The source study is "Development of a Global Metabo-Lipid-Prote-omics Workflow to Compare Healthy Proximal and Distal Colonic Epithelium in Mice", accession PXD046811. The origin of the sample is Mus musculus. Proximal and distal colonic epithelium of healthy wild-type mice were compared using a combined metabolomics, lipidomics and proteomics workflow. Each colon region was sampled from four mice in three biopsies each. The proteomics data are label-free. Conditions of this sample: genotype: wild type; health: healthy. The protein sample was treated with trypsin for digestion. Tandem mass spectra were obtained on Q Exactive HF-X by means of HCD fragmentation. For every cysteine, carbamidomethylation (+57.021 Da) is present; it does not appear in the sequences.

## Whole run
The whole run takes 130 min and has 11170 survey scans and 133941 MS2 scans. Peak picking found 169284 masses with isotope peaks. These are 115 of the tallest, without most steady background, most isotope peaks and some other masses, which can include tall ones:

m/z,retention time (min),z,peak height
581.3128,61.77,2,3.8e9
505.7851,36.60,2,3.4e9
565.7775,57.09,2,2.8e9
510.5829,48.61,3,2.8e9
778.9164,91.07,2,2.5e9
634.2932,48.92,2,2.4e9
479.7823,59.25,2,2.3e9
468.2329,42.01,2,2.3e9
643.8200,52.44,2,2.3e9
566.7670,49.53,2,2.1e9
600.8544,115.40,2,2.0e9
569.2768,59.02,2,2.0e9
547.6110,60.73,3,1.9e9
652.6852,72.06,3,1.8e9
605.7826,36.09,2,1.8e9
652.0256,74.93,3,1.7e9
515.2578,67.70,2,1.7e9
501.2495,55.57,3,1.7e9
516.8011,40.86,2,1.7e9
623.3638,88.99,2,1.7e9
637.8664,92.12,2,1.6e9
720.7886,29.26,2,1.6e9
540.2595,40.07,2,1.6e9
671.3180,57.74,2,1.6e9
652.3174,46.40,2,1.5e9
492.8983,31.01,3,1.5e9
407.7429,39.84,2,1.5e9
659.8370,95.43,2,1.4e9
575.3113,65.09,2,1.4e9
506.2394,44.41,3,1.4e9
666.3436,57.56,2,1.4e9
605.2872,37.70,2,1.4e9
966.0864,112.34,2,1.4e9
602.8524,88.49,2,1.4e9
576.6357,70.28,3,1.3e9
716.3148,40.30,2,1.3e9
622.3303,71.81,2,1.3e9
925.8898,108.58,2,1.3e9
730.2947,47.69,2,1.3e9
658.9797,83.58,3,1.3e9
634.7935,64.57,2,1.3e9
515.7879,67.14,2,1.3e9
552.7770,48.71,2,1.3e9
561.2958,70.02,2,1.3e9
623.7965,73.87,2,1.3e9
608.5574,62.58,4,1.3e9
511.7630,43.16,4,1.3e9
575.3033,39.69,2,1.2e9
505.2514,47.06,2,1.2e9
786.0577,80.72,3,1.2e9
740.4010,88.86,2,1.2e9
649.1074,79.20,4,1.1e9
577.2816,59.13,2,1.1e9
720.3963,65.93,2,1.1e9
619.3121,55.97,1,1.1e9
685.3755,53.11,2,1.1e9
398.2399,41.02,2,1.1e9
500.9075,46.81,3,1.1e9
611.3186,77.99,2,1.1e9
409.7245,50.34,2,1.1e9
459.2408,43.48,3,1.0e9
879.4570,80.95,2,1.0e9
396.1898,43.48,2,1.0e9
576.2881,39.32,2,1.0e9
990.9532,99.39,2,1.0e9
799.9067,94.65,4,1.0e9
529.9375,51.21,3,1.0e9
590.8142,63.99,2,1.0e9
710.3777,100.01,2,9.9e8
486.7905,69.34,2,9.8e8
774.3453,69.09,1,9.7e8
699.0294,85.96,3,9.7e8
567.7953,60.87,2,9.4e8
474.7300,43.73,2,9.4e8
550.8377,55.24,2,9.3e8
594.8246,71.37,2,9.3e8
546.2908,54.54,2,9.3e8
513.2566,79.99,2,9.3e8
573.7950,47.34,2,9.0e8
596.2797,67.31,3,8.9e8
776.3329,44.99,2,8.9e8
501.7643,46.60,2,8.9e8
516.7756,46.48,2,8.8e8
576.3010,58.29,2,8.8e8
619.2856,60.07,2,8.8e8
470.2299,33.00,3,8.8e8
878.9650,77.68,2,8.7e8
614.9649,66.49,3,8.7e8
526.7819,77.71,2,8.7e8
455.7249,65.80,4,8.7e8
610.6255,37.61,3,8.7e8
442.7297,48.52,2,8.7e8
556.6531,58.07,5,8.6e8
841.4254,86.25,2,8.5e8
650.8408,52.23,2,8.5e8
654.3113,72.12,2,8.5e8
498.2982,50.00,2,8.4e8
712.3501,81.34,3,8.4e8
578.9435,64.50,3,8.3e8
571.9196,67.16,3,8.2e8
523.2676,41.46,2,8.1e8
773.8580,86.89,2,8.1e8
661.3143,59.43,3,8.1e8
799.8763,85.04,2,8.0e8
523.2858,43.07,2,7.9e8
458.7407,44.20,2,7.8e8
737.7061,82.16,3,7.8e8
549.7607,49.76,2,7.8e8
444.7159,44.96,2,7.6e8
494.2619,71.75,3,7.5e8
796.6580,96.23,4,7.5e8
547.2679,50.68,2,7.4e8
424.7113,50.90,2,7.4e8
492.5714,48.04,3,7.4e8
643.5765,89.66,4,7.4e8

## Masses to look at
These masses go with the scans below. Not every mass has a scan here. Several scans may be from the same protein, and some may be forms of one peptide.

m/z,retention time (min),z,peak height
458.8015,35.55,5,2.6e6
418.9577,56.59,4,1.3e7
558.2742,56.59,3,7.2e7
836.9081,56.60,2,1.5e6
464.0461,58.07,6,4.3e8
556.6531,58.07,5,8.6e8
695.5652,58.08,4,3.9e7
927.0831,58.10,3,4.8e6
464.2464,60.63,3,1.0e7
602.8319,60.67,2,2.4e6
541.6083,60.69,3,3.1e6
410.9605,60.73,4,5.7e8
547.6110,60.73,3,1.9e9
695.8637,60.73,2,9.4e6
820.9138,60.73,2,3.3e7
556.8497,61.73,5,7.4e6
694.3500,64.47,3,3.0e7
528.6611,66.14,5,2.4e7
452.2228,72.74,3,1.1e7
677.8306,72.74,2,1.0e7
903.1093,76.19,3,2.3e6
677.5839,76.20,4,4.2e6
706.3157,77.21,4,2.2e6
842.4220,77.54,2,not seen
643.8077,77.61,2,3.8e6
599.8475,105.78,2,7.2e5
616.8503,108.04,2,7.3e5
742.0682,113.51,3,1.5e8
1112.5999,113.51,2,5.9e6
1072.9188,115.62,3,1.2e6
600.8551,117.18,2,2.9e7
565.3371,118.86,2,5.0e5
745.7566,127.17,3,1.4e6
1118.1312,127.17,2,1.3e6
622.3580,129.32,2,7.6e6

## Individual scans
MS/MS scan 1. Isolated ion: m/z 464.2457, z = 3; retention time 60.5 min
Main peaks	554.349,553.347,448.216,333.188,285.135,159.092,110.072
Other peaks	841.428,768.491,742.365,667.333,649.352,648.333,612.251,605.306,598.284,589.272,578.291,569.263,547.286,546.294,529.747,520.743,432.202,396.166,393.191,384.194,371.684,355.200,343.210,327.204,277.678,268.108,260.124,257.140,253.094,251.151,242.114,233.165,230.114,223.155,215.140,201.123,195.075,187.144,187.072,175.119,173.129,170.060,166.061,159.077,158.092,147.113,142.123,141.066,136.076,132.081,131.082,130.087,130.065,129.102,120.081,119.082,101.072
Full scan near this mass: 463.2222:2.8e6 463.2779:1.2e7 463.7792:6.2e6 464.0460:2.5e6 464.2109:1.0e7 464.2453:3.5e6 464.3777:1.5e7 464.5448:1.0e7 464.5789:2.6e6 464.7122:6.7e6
Hits: {"GELHLVHWNSAK": 0.80}
From: Carbonic anhydrase 1 (Ca1, P13634), if the peptide is right
Peak annotations: 110.07 imm(H), 129.10 y1-H2O, 130.09 y1-NH3, 147.11 y1, 159.08 a2, 159.09 imm(W), 187.07 b2, 201.12 y2-NH3, 371.68 y6 2+, 546.29 y9 2+, 578.29 b10-H2O 2+, 605.31 y5, 742.37 y6, 841.43 y7

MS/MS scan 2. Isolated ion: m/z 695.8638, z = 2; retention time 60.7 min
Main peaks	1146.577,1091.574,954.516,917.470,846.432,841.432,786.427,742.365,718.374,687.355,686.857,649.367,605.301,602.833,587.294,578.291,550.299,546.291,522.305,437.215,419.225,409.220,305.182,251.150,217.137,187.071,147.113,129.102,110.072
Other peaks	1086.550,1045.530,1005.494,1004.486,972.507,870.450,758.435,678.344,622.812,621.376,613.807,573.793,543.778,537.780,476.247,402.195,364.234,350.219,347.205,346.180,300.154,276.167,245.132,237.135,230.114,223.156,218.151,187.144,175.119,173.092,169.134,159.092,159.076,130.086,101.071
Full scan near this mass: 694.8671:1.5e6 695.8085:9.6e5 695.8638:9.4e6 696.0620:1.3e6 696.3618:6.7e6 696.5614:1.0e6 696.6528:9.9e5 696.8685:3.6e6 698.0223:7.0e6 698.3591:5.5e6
Hits: {"GELHLVHWNSAK": 0.99}
From: Carbonic anhydrase 1 (Ca1, P13634)
Peak annotations: 110.07 imm(H), 129.10 y1-H2O, 130.09 y1-NH3, 147.11 y1, 159.08 a2, 159.09 imm(W), 187.07 b2, 218.15 y2, 223.16 int(LH-CO), 237.14 int(VH), 251.15 int(LH), 300.15 b3, 305.18 y3, 350.22 int(HLV), 364.23 int(LHL), 402.20 y4-NH3, 409.22 a4, 419.23 y4, 437.22 b4, 522.31 a5, 537.78 y9-NH3 2+, 543.78 b9 2+, 546.29 y9 2+, 550.30 b5, 578.29 b10-H2O 2+, 587.29 b10 2+, 602.83 y10 2+, 605.30 y5, 613.81 b11-H2O 2+, 621.38 a6, 622.81 b11 2+, 649.37 b6, 686.86 prec-H2O 2+, 687.36 prec-NH3 2+, 742.37 y6, 758.44 a7, 786.43 b7, 841.43 y7, 954.52 y8, 972.51 b8, 1086.55 b9, 1091.57 y9

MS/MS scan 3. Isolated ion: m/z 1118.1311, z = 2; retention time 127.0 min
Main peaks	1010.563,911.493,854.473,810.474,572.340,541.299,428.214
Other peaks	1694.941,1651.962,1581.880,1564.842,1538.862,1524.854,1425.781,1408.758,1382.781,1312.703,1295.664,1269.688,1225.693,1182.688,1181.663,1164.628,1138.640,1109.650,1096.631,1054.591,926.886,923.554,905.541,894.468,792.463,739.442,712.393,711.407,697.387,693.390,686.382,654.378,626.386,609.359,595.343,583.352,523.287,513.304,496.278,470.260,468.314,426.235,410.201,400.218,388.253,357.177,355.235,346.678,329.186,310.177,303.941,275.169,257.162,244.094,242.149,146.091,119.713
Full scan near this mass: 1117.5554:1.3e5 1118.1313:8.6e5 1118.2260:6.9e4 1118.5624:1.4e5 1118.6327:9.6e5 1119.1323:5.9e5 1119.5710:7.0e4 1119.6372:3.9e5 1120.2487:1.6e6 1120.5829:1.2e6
Hits: {"ADGLAILGVLMK[Carbamyl]VGPANPSLQK": 0.90}
From: Carbonic anhydrase 1 (Ca1, P13634)
Peak annotations: 242.15 int(LQ), 244.09 b3, 257.16 y2-H2O, 275.17 y2, 355.24 int(GLAI), 357.18 b4, 388.25 y3, 400.22 a5, 410.20 b5-H2O, 426.24 int(PSLQ), 428.21 b5, 513.30 a6, 523.29 b6-H2O, 541.30 b6, 572.34 y5, 626.39 a7, 654.38 b7, 686.38 y6, 693.39 b8-H2O, 711.41 b8, 792.46 b9-H2O, 810.47 b9, 854.47 y8, 894.47 y9-NH3, 905.54 b10-H2O, 911.49 y9, 923.55 b10, 1010.56 y10, 1054.59 b11, 1164.63 y11-NH3, 1181.66 y11, 1225.69 b12, 1295.66 y12-NH3, 1312.70 y12, 1408.76 y13-NH3, 1425.78 y13, 1524.85 y14, 1564.84 y15-NH3, 1581.88 y15, 1694.94 y16

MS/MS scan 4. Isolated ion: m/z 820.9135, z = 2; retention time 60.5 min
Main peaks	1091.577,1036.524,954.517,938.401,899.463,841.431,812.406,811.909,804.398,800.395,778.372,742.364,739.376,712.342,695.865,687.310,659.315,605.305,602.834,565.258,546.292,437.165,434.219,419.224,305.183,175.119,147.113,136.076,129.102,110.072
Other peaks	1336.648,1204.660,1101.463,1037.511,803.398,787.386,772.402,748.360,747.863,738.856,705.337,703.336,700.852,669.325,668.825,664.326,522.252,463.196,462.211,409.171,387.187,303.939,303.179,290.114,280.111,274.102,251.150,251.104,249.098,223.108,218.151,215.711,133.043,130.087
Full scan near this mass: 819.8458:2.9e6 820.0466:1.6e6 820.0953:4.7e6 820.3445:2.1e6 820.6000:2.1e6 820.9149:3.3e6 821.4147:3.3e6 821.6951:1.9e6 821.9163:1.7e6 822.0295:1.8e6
Compared with scan 2, the neutral mass is about 250.10 Da heavier. The two peak together, so the shorter may have broken off the longer in the ion source. Recurring here: scan 2's y4, y5, y6, y7, y8, y9, y9 2+ and y10 2+. Moved by the same mass: that scan's b2 to 437.17 (b4 here), b4 to 687.31 (b6 here), b5 to 800.40 (b7 here), b6 to 899.46 (b8 here), b7 to 1036.52 (b9 here).
Hits: {"YSGELHLVHWNSAK": 0.99}
From: Carbonic anhydrase 1 (Ca1, P13634)
Peak annotations: 110.07 imm(H), 129.10 y1-H2O, 130.09 y1-NH3, 136.08 imm(Y), 147.11 y1, 218.15 y2, 223.11 a2, 251.10 b2, 251.15 int(LH), 274.10 int(SGE), 290.11 b3-H2O, 305.18 y3, 387.19 int(SGEL), 409.17 a4, 419.22 y4, 437.17 b4, 546.29 y9 2+, 602.83 y10 2+, 605.31 y5, 659.32 a6, 668.83 b11 2+, 669.33 b11 2+ isotope, 687.31 b6, 695.87 y12 2+, 703.34 b12-H2O 2+, 712.34 b12 2+, 738.86 b13-H2O 2+, 739.38 y13 2+, 742.36 y6, 747.86 b13 2+, 748.36 b13 2+ isotope, 772.40 a7, 800.40 b7, 811.91 prec-H2O 2+, 812.41 prec-NH3 2+, 841.43 y7, 899.46 b8, 954.52 y8, 1036.52 b9, 1091.58 y9, 1204.66 y10, 1336.65 b11
Further peaks fit a co-eluting peptide: QHVDPQVTGGNDNYCNVMMQR (3+), giving 175.12 y1, 303.18 y2, 434.22 y3, 565.26 y4, 664.33 y5, 705.34 b6, 778.37 y6, 804.40 b7, 938.40 y7, 1101.46 y8

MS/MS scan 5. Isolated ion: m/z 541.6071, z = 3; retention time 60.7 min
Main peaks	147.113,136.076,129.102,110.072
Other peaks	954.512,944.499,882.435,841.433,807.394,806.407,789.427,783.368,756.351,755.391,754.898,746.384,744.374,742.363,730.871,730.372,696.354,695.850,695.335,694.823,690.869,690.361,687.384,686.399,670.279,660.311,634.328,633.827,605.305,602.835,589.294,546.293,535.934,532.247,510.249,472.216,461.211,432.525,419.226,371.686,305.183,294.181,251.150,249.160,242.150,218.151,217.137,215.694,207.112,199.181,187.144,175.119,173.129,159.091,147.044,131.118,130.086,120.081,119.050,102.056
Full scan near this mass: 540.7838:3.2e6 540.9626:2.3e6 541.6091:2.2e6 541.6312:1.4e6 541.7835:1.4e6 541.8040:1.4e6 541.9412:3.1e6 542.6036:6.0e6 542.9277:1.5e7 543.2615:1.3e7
Hits: {"YSGE[Dehydrated]LHLVHWNSAK": 0.50, "YS[Dehydrated]GELHLVHWNSAK": 0.40}
Localization is not certain.
From: Carbonic anhydrase 1 (Ca1, P13634)
Peak annotations, assuming the first: 110.07 imm(H), 129.10 y1-H2O, 130.09 y1-NH3, 136.08 imm(Y), 147.11 y1, 159.09 imm(W), 218.15 y2, 251.15 int(LH), 305.18 y3, 371.69 y6 2+, 419.23 y4, 532.25 b5, 535.93 prec-NH3 3+, 546.29 y9 2+, 602.84 y10 2+, 605.31 y5, 694.82 b12-NH3 2+, 730.37 y13 2+, 730.87 y13 2+ isotope, 742.36 y6, 841.43 y7, 954.51 y8

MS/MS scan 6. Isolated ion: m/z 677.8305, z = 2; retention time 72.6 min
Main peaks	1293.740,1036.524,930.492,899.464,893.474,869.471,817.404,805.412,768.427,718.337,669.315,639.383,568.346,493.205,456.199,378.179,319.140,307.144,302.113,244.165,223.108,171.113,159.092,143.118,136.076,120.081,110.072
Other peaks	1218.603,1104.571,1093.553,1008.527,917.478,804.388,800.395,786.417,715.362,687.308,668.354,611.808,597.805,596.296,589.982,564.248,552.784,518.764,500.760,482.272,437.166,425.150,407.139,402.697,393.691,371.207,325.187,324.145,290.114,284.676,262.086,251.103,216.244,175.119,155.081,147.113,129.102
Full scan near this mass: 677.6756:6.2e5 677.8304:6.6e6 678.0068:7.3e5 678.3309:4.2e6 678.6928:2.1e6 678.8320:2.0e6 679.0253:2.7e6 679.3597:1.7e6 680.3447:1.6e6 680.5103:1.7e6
Against scan 4, the neutral mass is about 286.17 Da lighter. The peaks in common include that scan's b2, b4, b6, b7, b8 and b9. Shifted by that mass, divided by the ion's charge: that scan's y5 to 319.14 (y2 here), y6 to 456.20 (y3 here), y8 to 668.35 (y5 here), y9 to 805.41 (y6 here), y12 2+ to 552.78 (y9 2+ here).
Hits: {"YSGELHLVHWN": 0.99}
From: Carbonic anhydrase 1 (Ca1, P13634)
Peak annotations: 110.07 imm(H), 136.08 imm(Y), 159.09 imm(W), 223.11 a2, 251.10 b2, 290.11 b3-H2O, 302.11 y2-NH3, 319.14 y2, 437.17 b4, 456.20 y3, 518.76 b9 2+, 552.78 y9 2+, 596.30 y10 2+, 611.81 b10 2+, 668.35 y5, 669.32 prec-NH3 2+, 687.31 b6, 800.40 b7, 805.41 y6, 899.46 b8, 1008.53 a9, 1036.52 b9, 1104.57 y9

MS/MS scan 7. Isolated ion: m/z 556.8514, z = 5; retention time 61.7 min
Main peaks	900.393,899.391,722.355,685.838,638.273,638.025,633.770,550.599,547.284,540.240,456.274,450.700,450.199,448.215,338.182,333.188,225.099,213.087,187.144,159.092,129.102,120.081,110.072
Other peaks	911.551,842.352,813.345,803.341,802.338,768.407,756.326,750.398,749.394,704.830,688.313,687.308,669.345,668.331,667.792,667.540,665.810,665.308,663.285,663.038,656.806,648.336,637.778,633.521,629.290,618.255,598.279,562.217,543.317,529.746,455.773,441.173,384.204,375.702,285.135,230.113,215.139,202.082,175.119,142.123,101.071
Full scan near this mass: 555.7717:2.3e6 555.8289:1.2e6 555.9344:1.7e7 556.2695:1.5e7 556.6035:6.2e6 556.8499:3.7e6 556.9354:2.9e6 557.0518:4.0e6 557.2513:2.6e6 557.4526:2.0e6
Hits: {"LTQFHFHWGN[Deamidated]SNDHGSEHTVDGTR": 0.65, "LTQFHFHWGNSNDHGSEHTVDGTR isolated at M+1": 0.10, "LTQFHFHWGNSN[Deamidated]DHGSEHTVDGTR": 0.05}
From: Carbonic anhydrase 1 (Ca1, P13634), if the peptide is right
Peak annotations, assuming the first: 101.07 imm(Q), 110.07 imm(H), 120.08 imm(F), 159.09 imm(W), 175.12 y1, 187.14 a2, 215.14 b2, 333.19 y3, 338.18 int(HTV), 448.22 y4, 529.75 y10 2+, 547.28 y5, 598.28 y11 2+, 648.34 y6, 756.33 y14 2+, 813.35 y21 3+, 842.35 y16 2+

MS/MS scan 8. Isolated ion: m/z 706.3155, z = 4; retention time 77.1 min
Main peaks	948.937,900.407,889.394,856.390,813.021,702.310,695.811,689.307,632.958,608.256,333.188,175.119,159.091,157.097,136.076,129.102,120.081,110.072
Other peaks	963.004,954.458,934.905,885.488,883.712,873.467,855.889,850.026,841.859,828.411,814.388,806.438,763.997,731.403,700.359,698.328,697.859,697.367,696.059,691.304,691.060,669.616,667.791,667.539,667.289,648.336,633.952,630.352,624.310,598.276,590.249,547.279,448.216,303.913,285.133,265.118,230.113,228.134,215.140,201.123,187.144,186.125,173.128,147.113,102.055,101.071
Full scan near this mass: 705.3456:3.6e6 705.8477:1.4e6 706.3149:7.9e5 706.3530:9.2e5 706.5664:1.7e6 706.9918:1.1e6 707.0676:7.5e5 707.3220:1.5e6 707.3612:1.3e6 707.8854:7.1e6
Hits: no reliable match

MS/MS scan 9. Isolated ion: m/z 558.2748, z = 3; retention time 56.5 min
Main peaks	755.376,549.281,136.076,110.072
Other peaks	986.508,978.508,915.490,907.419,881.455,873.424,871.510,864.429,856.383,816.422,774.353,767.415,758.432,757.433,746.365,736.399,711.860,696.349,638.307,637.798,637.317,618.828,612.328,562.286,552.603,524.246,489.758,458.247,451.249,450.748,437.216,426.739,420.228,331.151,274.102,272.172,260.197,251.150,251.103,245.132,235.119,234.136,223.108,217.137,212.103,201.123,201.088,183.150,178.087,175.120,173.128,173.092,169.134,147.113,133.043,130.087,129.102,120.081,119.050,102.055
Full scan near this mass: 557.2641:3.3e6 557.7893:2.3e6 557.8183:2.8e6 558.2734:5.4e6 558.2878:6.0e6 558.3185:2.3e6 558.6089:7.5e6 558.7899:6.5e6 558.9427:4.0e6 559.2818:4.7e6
Against scan 4, the neutral mass is about 31.99 Da heavier. The peaks in common include that scan's b2 and y1. Shifted by that mass, divided by the ion's charge: scan 4's y6 to 774.35, y7 to 873.42, y8 to 986.51, y9 2+ to 562.29, y10 2+ to 618.83.
Hits: {"YSGELHLVHW[Dioxidation]NSAK": 0.85}
From: Carbonic anhydrase 1 (Ca1, P13634)
Peak annotations: 102.06 imm(E), 110.07 imm(H), 129.10 y1-H2O, 130.09 y1-NH3, 136.08 imm(Y), 147.11 y1, 201.12 y2-NH3, 223.11 a2, 251.10 b2, 251.15 int(LH), 274.10 int(SGE), 437.22 y7 2+, 552.60 prec-NH3 3+, 562.29 y9 2+, 618.83 y10 2+, 711.86 y12 2+, 746.37 y13-H2O 2+, 755.38 y13 2+, 774.35 y6, 873.42 y7, 881.46 b8-H2O, 986.51 y8

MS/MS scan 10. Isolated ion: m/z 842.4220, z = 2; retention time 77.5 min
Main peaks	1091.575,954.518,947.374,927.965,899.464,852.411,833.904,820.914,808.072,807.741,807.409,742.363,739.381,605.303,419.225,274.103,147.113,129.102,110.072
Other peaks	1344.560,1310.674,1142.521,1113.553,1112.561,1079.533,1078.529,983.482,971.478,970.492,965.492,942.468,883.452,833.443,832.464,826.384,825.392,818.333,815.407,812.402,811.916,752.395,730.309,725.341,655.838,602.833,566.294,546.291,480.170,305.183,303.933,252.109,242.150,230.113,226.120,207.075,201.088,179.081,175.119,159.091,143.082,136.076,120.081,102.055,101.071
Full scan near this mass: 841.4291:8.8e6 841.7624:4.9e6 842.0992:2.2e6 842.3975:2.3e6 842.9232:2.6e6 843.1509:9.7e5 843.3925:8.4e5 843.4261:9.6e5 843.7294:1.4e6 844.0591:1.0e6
Relative to scan 4, the neutral mass is about 43.02 Da heavier. The peaks in common include that scan's y4, y5, y6, y8, y9, y9 2+, y10 2+ and y13 2+. Moved by the same mass: scan 4's b4 to 480.17, b8 to 942.47, b9 to 1079.53.
Hits: {"[Carbamyl]-YSGELHLVHWNSAK": 0.85}
From: Carbonic anhydrase 1 (Ca1, P13634)
Peak annotations: 102.06 imm(E), 110.07 imm(H), 129.10 y1-H2O, 136.08 imm(Y), 147.11 y1, 159.09 imm(W), 179.08 a1, 207.08 b1, 274.10 int(SGE), 305.18 y3, 419.23 y4, 480.17 b4, 546.29 y9 2+, 602.83 y10 2+, 605.30 y5, 725.34 y6-NH3, 730.31 b6, 739.38 y13 2+, 742.36 y6, 825.39 b7-H2O, 833.90 prec-NH3 2+, 942.47 b8, 954.52 y8, 1079.53 b9, 1091.58 y9

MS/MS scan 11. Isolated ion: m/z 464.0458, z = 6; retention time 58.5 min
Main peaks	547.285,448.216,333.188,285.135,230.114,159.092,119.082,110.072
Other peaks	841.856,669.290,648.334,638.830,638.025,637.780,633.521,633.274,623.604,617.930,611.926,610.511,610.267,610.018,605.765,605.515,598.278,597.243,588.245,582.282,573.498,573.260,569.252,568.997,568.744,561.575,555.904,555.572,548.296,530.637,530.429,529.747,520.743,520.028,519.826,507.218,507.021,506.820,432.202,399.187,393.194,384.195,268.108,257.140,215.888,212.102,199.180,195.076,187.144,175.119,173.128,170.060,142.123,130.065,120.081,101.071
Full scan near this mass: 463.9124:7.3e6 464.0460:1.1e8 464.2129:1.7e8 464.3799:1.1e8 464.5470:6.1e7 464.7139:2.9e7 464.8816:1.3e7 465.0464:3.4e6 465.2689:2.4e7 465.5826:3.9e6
Hits: {"LTQFHFHWGNSNDHGSEHTVDGTR": 0.90}
From: Carbonic anhydrase 1 (Ca1, P13634)
Peak annotations: 101.07 imm(Q), 110.07 imm(H), 120.08 imm(F), 159.09 imm(W), 175.12 y1, 187.14 a2, 212.10 int(TQ-H2O), 230.11 int(TQ), 257.14 int(FH-CO), 285.14 int(FH), 333.19 y3, 384.20 y7-H2O 2+, 393.19 y7 2+, 399.19 y11 3+, 432.20 int(FHF), 448.22 y4, 520.74 y10-H2O 2+, 529.75 y10 2+, 547.29 y5, 561.58 y16 3+, 598.28 y11 2+, 623.60 y17 3+, 648.33 y6, 669.29 y18 3+, 841.86 y16 2+

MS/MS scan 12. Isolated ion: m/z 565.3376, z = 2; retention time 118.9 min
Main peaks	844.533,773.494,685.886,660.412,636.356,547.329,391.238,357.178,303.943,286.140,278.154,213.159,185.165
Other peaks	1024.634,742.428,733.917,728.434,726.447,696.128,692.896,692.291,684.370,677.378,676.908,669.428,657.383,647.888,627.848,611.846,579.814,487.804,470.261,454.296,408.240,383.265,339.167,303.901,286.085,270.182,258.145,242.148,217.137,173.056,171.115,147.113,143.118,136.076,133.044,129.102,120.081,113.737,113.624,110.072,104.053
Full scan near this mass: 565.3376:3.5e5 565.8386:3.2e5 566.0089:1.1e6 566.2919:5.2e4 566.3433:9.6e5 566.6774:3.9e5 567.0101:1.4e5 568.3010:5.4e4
Hits: {"DGLAILGVLMK": 0.99}
From: Carbonic anhydrase 1 (Ca1, P13634)
Peak annotations: 104.05 imm(M), 129.10 y1-H2O, 143.12 int(GL-CO), 147.11 y1, 171.12 int(GL), 173.06 b2, 185.17 int(VL-CO), 213.16 int(VL), 242.15 int(GLA), 258.15 a3, 270.18 int(LGV), 278.15 y2, 286.14 b3, 339.17 b4-H2O, 357.18 b4, 383.27 int(ILGV), 391.24 y3, 470.26 b5, 547.33 y5, 660.41 y6, 773.49 y7, 844.53 y8

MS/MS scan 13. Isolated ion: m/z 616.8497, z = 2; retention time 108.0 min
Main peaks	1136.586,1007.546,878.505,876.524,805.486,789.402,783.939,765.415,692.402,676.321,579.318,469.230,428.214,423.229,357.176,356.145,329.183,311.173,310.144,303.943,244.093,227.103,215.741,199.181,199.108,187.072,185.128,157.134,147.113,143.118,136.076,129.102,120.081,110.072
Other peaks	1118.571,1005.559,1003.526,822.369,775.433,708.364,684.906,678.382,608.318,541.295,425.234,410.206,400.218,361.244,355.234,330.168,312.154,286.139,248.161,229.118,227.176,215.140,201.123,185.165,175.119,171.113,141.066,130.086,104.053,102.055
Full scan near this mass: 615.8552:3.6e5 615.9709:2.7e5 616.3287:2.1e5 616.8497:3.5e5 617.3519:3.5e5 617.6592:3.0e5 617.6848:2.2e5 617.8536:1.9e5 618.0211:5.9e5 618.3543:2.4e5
Compared with scan 3, the neutral mass is about 1002.56 Da lighter. Recurring here: that scan's b3, b4, b5 and b6. Shifted by that mass: that scan's y12 to 310.14 (y2 here), y13 to 423.23 (y3 here), y15 to 579.32 (y5 here).
Hits: {"ADGLAILGVLM[Dioxidation]K": 0.90}
From: Carbonic anhydrase 1 (Ca1, P13634)
Peak annotations: 104.05 imm(M), 129.10 y1-H2O, 130.09 y1-NH3, 147.11 y1, 187.07 b2, 244.09 b3, 286.14 int(DGL), 310.14 y2, 329.18 a4, 355.23 int(GLAI), 357.18 b4, 400.22 a5, 410.21 b5-H2O, 423.23 y3, 428.21 b5, 541.30 b6, 579.32 y5, 692.40 y6, 805.49 y7, 876.52 y8

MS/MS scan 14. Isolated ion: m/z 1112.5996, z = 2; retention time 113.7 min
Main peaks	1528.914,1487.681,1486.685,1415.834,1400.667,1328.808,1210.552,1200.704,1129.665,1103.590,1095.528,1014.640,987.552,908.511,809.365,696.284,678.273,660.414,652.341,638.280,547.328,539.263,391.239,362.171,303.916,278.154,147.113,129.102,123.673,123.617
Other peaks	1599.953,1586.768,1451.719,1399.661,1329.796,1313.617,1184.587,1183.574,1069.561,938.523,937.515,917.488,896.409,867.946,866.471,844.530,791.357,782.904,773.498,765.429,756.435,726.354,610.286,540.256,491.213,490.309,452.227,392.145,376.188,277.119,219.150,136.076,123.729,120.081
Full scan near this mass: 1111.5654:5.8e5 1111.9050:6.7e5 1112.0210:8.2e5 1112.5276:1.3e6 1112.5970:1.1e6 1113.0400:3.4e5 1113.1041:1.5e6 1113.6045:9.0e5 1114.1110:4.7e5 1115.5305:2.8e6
Relative to scan 12, the neutral mass is about 1094.52 Da heavier. Shared peaks include that scan's y1, y2, y3, y5, y6, y7 and y8. Shifted by that mass: that scan's b4 to 1451.72 (b15 here).
Hits: {"YSSASEAISKADGLAILGVLMK": 0.99}
From: Carbonic anhydrase 1 (Ca1, P13634)
Peak annotations: 129.10 y1-H2O, 136.08 imm(Y), 147.11 y1, 278.15 y2, 391.24 y3, 490.31 y4, 539.26 b11-H2O 2+, 547.33 y5, 660.41 y6, 678.27 b7-H2O, 696.28 b7, 726.35 b15 2+, 773.50 y7, 782.90 b16 2+, 791.36 b8-H2O, 809.37 b8, 844.53 y8, 867.95 b18 2+, 896.41 b9, 908.51 y18 2+, 917.49 b19 2+, 987.55 y20 2+, 1014.64 y10, 1095.53 b11, 1103.59 prec-H2O 2+, 1129.67 y11, 1200.70 y12, 1210.55 b12, 1328.81 y13, 1415.83 y14, 1451.72 b15, 1528.91 y15, 1599.95 y16
Further peaks fit a co-eluting peptide: VFDFEVSSEDMATLLSYNR (2+), giving 362.17 b3, 452.23 y3, 638.28 b5, 652.34 y5, 765.43 y6, 866.47 y7, 937.52 y8, 1183.57 y10, 1399.66 y12, 1486.69 y13

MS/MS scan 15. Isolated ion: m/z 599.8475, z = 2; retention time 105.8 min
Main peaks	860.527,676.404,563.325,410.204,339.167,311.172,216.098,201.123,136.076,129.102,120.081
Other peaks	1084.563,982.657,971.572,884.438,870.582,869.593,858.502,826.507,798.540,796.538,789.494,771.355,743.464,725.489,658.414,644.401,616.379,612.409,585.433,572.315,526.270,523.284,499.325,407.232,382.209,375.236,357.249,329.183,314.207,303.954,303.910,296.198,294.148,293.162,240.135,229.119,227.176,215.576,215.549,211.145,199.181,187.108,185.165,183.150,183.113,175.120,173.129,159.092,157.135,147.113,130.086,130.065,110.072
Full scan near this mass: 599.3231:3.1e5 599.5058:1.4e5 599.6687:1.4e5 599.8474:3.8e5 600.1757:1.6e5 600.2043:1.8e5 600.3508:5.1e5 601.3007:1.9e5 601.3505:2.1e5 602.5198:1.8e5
Hits: {"AD[Dehydrated]GLAILGVLM[Oxidation]K": 0.85}
From: Carbonic anhydrase 1 (Ca1, P13634)
Peak annotations: 129.10 y1-H2O, 130.09 y1-NH3, 147.11 y1, 294.15 y2, 311.17 a4, 339.17 b4, 382.21 a5, 407.23 y3, 410.20 b5, 499.33 y5-CH4SO, 523.28 b6, 563.33 y5, 612.41 y6-CH4SO, 676.40 y6, 725.49 y7-CH4SO, 789.49 y7, 860.53 y8

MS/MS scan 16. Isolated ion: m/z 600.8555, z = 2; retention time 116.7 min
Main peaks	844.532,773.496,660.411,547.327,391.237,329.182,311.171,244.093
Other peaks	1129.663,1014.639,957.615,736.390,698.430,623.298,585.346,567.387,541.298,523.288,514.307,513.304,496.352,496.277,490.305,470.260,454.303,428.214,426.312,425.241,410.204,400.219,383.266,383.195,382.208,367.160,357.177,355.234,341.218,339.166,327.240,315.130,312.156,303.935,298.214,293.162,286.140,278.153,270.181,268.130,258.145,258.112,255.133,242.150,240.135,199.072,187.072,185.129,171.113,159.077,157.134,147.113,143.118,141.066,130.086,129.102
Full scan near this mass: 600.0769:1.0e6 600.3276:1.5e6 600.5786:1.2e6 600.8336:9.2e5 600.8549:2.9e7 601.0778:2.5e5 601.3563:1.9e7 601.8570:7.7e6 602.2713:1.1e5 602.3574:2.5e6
Relative to scan 13, the neutral mass is about 31.99 Da lighter. Shared peaks include that scan's b2, b3, b4, b5, b6 and y1. Shifted by that mass: scan 13's y2 to 278.15, y3 to 391.24, y5 to 547.33, y6 to 660.41, y7 to 773.50.
Hits: {"ADGLAILGVLMK": 0.99}
From: Carbonic anhydrase 1 (Ca1, P13634)
Peak annotations: 129.10 y1-H2O, 130.09 y1-NH3, 143.12 int(GL-CO), 147.11 y1, 157.13 int(LA-CO), 159.08 a2, 171.11 int(GL), 185.13 int(LA), 187.07 b2, 242.15 int(GLA), 244.09 b3, 270.18 int(LGV), 278.15 y2, 286.14 int(DGL), 298.21 int(LAI), 329.18 a4, 339.17 b4-H2O, 355.23 int(GLAI), 357.18 b4, 383.27 int(ILGV), 391.24 y3, 400.22 a5, 410.20 b5-H2O, 428.21 b5, 490.31 y4, 513.30 a6, 523.29 b6-H2O, 541.30 b6, 547.33 y5, 660.41 y6, 773.50 y7, 844.53 y8, 957.62 y9, 1014.64 y10, 1129.66 y11

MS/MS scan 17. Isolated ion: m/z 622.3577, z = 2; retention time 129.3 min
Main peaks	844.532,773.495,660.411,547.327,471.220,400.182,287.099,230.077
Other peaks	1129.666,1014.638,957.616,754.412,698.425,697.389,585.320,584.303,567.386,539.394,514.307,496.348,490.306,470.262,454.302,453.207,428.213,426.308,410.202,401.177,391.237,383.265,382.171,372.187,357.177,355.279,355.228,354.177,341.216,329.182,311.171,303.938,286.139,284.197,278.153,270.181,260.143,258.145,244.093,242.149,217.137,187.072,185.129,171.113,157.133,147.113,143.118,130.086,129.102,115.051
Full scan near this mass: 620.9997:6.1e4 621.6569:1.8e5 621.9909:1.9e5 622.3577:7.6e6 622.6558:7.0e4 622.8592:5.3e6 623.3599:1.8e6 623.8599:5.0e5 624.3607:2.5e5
Compared with scan 16, this peptide measures about 43.00 Da heavier. Shared peaks include that scan's y4, y5, y6, y7, y8, y9, y10 and y11. Shifted by that mass: scan 16's b2 to 230.08, b3 to 287.10, b4 to 400.18, b5 to 471.22, b6 to 584.30.
Hits: {"[Carbamyl]-ADGLAILGVLMK": 0.90}
From: Carbonic anhydrase 1 (Ca1, P13634)
Peak annotations: 115.05 b1, 129.10 y1-H2O, 130.09 y1-NH3, 143.12 int(GL-CO), 147.11 y1, 157.13 int(LA-CO), 171.11 int(GL), 185.13 int(LA), 230.08 b2, 242.15 int(GLA), 260.14 y2-H2O, 270.18 int(LGV), 278.15 y2, 284.20 int(ILG), 286.14 int(DGL), 287.10 b3, 357.18 int(DGLA), 372.19 a4, 382.17 b4-H2O, 383.27 int(ILGV), 391.24 y3, 400.18 b4, 453.21 b5-H2O, 471.22 b5, 490.31 y4, 547.33 y5, 584.30 b6, 660.41 y6, 697.39 b7, 754.41 b8, 773.50 y7, 844.53 y8, 957.62 y9, 1014.64 y10, 1129.67 y11

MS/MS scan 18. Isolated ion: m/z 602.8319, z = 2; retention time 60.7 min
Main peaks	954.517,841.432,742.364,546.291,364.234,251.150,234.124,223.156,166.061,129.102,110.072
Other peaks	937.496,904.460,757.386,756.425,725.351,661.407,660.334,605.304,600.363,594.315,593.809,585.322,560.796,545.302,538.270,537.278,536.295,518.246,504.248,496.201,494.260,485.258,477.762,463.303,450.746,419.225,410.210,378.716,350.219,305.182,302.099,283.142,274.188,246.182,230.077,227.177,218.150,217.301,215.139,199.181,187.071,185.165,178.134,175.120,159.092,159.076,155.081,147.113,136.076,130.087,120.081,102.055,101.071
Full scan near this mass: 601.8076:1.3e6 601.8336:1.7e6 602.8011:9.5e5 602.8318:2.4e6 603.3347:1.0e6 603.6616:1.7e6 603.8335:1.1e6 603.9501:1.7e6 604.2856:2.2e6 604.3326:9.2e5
Against scan 2, the neutral mass is about 186.06 Da lighter. The peaks in common include scan 2's y2, y3, y4, y5, y6, y7, y8 and y9 2+. Moved by the same mass, divided by the ion's charge: that scan's b4 to 251.15 (b2 here), b5 to 364.23 (b3 here), b6 to 463.30 (b4 here), b7 to 600.36 (b5 here), b9 2+ to 450.75 (b7 2+ here).
Hits: {"LHLVHWNSAK": 0.99}
From: Carbonic anhydrase 1 (Ca1, P13634)
Peak annotations: 110.07 imm(H), 129.10 y1-H2O, 130.09 y1-NH3, 147.11 y1, 159.08 int(SA), 159.09 imm(W), 218.15 y2, 223.16 a2, 251.15 b2, 305.18 y3, 350.22 int(HLV), 364.23 b3, 419.23 y4, 450.75 b7 2+, 463.30 b4, 477.76 y8 2+, 485.26 b8-H2O 2+, 494.26 b8 2+, 536.30 int(LVHW), 546.29 y9 2+, 594.32 prec-NH3 2+, 600.36 b5, 605.30 y5, 742.36 y6, 841.43 y7, 937.50 y8-NH3, 954.52 y8

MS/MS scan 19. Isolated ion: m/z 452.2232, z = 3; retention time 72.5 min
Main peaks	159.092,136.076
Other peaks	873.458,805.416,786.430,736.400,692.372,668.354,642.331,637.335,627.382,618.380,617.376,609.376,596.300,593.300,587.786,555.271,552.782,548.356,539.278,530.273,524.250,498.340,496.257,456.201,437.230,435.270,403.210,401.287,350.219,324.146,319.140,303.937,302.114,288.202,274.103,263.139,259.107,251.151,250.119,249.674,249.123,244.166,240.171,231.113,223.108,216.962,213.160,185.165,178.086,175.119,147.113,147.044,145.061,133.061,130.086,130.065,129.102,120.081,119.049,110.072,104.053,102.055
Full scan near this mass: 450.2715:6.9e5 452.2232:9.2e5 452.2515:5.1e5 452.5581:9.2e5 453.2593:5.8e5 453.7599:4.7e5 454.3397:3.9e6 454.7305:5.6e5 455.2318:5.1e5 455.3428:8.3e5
Same neutral mass as scan 6, at another charge and at about the same time. The peaks in common include scan 6's y2, y3, y5, y6, y9 2+ and y10 2+.
Hits: {"YSGELHLVHWN": 0.99}
From: Carbonic anhydrase 1 (Ca1, P13634)
Peak annotations: 102.06 imm(E), 110.07 imm(H), 133.06 y1, 136.08 imm(Y), 145.06 int(SG), 159.09 imm(W), 185.17 int(LV-CO), 213.16 int(LV), 223.11 a2, 251.15 int(LH), 274.10 int(SGE), 302.11 y2-NH3, 319.14 y2, 324.15 int(HW), 350.22 int(HLV), 403.21 y6 2+, 456.20 y3, 552.78 y9 2+, 555.27 y4, 587.79 y10-NH3 2+, 596.30 y10 2+, 668.35 y5, 805.42 y6

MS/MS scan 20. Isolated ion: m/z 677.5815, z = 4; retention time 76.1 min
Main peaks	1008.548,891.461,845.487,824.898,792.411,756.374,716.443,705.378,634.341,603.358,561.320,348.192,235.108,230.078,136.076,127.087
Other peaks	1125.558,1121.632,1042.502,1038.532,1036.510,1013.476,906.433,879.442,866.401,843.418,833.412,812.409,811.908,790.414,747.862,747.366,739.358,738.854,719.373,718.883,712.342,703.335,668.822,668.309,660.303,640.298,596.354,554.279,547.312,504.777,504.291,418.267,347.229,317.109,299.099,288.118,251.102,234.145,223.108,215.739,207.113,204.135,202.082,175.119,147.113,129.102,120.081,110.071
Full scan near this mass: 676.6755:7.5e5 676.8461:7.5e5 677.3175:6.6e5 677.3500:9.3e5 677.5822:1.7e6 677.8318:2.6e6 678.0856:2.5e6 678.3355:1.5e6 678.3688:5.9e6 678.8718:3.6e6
Against scan 4, this peptide measures about 1066.48 Da heavier. Recurring here: scan 4's b2, b9, b11 2+, b12 2+, b13 2+ and y1.
Hits: {"YSGELHLVHWNSAK[Carbamyl]YSSASEAISK": 0.90}
From: Carbonic anhydrase 1 (Ca1, P13634)
Peak annotations: 110.07 imm(H), 129.10 y1-H2O, 136.08 imm(Y), 147.11 y1, 202.08 int(NS), 223.11 a2, 234.15 y2, 251.10 b2, 288.12 int(ASE), 347.23 y3, 418.27 y4, 547.31 y5, 634.34 y6, 660.30 b11-NH3 2+, 668.82 b11 2+, 703.34 b12-H2O 2+, 705.38 y7, 712.34 b12 2+, 738.85 b13-H2O 2+, 739.36 b13-H2O 2+ isotope, 747.86 b13 2+, 792.41 y8, 824.90 b14-NH3 2+, 833.41 b14 2+, 879.44 y9, 906.43 b15-NH3 2+, 1036.51 b9, 1042.50 y10

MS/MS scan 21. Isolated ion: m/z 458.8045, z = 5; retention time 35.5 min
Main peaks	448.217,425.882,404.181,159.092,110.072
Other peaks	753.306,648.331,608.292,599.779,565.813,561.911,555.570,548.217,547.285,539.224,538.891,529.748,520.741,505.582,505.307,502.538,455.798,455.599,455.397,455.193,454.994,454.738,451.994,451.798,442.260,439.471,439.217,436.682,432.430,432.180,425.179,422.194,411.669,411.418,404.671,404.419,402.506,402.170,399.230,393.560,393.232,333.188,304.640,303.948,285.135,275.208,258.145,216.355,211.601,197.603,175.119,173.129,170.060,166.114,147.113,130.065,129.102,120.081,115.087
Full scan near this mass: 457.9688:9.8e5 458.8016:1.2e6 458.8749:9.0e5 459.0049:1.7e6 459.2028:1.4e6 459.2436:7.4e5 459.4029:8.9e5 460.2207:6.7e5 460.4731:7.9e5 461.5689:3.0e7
Against scan 11, this peptide measures about 489.25 Da lighter. The peaks in common include that scan's y1, y3, y4, y5, y6 and y10 2+.
Hits: {"HFHWGNSNDHGSEHTVDGTR": 0.99}
From: Carbonic anhydrase 1 (Ca1, P13634)
Peak annotations: 110.07 imm(H), 120.08 imm(F), 159.09 imm(W), 175.12 y1, 211.60 b3 2+, 285.14 b2, 304.64 b4 2+, 333.19 y3, 404.18 b3-H2O, 422.19 b3, 425.18 b7-NH3 2+, 448.22 y4, 455.19 prec-H2O 5+, 455.40 prec-NH3 5+, 455.60 prec-NH3 5+ isotope, 455.80 prec-NH3 5+ 2nd isotope, 502.54 b13 3+, 520.74 y10-H2O 2+, 529.75 y10 2+, 539.22 b9-H2O 2+, 547.29 y5, 548.22 b9 2+, 648.33 y6, 753.31 b13 2+

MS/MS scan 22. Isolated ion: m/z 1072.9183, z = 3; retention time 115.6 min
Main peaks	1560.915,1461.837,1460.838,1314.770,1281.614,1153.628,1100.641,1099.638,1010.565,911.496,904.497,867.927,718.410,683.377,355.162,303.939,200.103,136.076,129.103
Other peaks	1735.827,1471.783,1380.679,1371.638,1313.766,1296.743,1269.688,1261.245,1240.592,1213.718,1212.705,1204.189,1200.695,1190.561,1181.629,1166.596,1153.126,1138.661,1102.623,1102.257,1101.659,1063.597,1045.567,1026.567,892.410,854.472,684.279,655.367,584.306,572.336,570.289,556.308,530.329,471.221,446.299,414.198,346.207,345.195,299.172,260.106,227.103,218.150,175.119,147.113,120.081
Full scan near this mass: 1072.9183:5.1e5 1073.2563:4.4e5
Hits: {"YSSASEAISKADGLAILGVLMKVGPANPSLQK isolated at M+1": 0.90}
From: Carbonic anhydrase 1 (Ca1, P13634)
Peak annotations: 129.10 y1-H2O, 136.08 imm(Y), 147.11 y1, 572.34 y5, 683.38 y13-NH3 2+, 854.47 y8, 911.50 y9, 1010.57 y10, 1138.66 y11, 1153.13 b23 2+, 1153.63 b23 2+ isotope, 1181.63 b24 2+, 1204.19 y24 2+, 1269.69 y12, 1380.68 b14

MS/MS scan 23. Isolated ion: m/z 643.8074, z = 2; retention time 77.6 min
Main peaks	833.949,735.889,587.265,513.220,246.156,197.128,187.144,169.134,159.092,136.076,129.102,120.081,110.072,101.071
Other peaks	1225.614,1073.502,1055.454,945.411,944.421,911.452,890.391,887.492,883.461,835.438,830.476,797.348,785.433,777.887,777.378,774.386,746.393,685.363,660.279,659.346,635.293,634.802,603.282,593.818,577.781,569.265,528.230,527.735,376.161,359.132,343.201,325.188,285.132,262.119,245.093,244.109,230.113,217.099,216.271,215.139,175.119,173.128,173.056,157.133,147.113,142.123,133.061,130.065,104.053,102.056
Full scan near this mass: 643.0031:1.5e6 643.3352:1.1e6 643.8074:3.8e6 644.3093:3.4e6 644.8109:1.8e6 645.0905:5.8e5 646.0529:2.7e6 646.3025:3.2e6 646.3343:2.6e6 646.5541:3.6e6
Hits: {"LTQFHFHWGN": 0.99}
From: Carbonic anhydrase 1 (Ca1, P13634)
Peak annotations: 101.07 imm(Q), 110.07 imm(H), 120.08 imm(F), 133.06 y1, 159.09 imm(W), 173.06 y2-NH3, 187.14 a2, 197.13 b2-H2O, 215.14 b2, 230.11 int(TQ), 244.11 int(WG), 285.13 int(FH), 325.19 b3-H2O, 343.20 b3, 359.13 y3-NH3, 376.16 y3, 513.22 y4, 528.23 y8-NH3 2+, 569.27 b9-NH3 2+, 577.78 b9 2+, 587.27 y9 2+, 634.80 prec-H2O 2+, 635.29 prec-NH3 2+, 746.39 a6, 774.39 b6, 797.35 y6, 883.46 a7, 911.45 b7, 944.42 y7, 1055.45 y8-NH3

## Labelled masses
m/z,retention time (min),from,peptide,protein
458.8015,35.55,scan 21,HFHWGNSNDHGSEHTVDGTR,Ca1
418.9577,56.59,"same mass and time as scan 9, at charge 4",YSGELHLVHW[Dioxidation]NSAK,Ca1
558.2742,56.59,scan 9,YSGELHLVHW[Dioxidation]NSAK,Ca1
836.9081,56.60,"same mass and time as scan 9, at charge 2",YSGELHLVHW[Dioxidation]NSAK,Ca1
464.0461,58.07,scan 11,LTQFHFHWGNSNDHGSEHTVDGTR,Ca1
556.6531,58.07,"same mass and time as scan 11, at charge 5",LTQFHFHWGNSNDHGSEHTVDGTR,Ca1
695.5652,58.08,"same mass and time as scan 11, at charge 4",LTQFHFHWGNSNDHGSEHTVDGTR,Ca1
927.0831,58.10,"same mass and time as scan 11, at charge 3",LTQFHFHWGNSNDHGSEHTVDGTR,Ca1
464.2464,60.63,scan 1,GELHLVHWNSAK (uncertain),"Ca1, if the peptide is right"
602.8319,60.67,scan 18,LHLVHWNSAK,Ca1
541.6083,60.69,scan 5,YSGE[Dehydrated]LHLVHWNSAK (site uncertain),Ca1
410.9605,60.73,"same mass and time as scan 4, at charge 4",YSGELHLVHWNSAK,Ca1
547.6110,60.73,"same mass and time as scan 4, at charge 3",YSGELHLVHWNSAK,Ca1
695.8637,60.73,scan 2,GELHLVHWNSAK,Ca1
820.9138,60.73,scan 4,YSGELHLVHWNSAK,Ca1
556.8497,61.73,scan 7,LTQFHFHWGN[Deamidated]SNDHGSEHTVDGTR (uncertain),"Ca1, if the peptide is right"
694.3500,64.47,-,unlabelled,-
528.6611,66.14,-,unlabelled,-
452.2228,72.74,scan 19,YSGELHLVHWN,Ca1
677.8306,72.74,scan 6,YSGELHLVHWN,Ca1
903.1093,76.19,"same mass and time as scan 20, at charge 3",YSGELHLVHWNSAK[Carbamyl]YSSASEAISK,Ca1
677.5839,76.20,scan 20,YSGELHLVHWNSAK[Carbamyl]YSSASEAISK,Ca1
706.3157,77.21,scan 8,unlabelled,-
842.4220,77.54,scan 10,[Carbamyl]-YSGELHLVHWNSAK,Ca1
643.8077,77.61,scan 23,LTQFHFHWGN,Ca1
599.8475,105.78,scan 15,AD[Dehydrated]GLAILGVLM[Oxidation]K,Ca1
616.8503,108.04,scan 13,ADGLAILGVLM[Dioxidation]K,Ca1
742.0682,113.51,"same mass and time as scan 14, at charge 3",YSSASEAISKADGLAILGVLMK,Ca1
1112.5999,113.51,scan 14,YSSASEAISKADGLAILGVLMK,Ca1
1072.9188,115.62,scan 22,YSSASEAISKADGLAILGVLMKVGPANPSLQK isolated at M+1,Ca1
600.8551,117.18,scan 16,ADGLAILGVLMK,Ca1
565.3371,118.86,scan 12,DGLAILGVLMK,Ca1
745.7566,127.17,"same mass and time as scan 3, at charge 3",ADGLAILGVLMK[Carbamyl]VGPANPSLQK,Ca1
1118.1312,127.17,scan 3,ADGLAILGVLMK[Carbamyl]VGPANPSLQK,Ca1
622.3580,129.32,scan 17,[Carbamyl]-ADGLAILGVLMK,Ca1

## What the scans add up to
- Scans 2, 3, 4, 5, 6, 9, 10, 11, 12, 13, 14, 15, 16, 17, 18, 19, 20, 21, 22 and 23: 13 peptides of Carbonic anhydrase 1 (Ca1, P13634). These scans cover residues 91-160 of its 261 residues. Scans 1 and 7 may belong here too.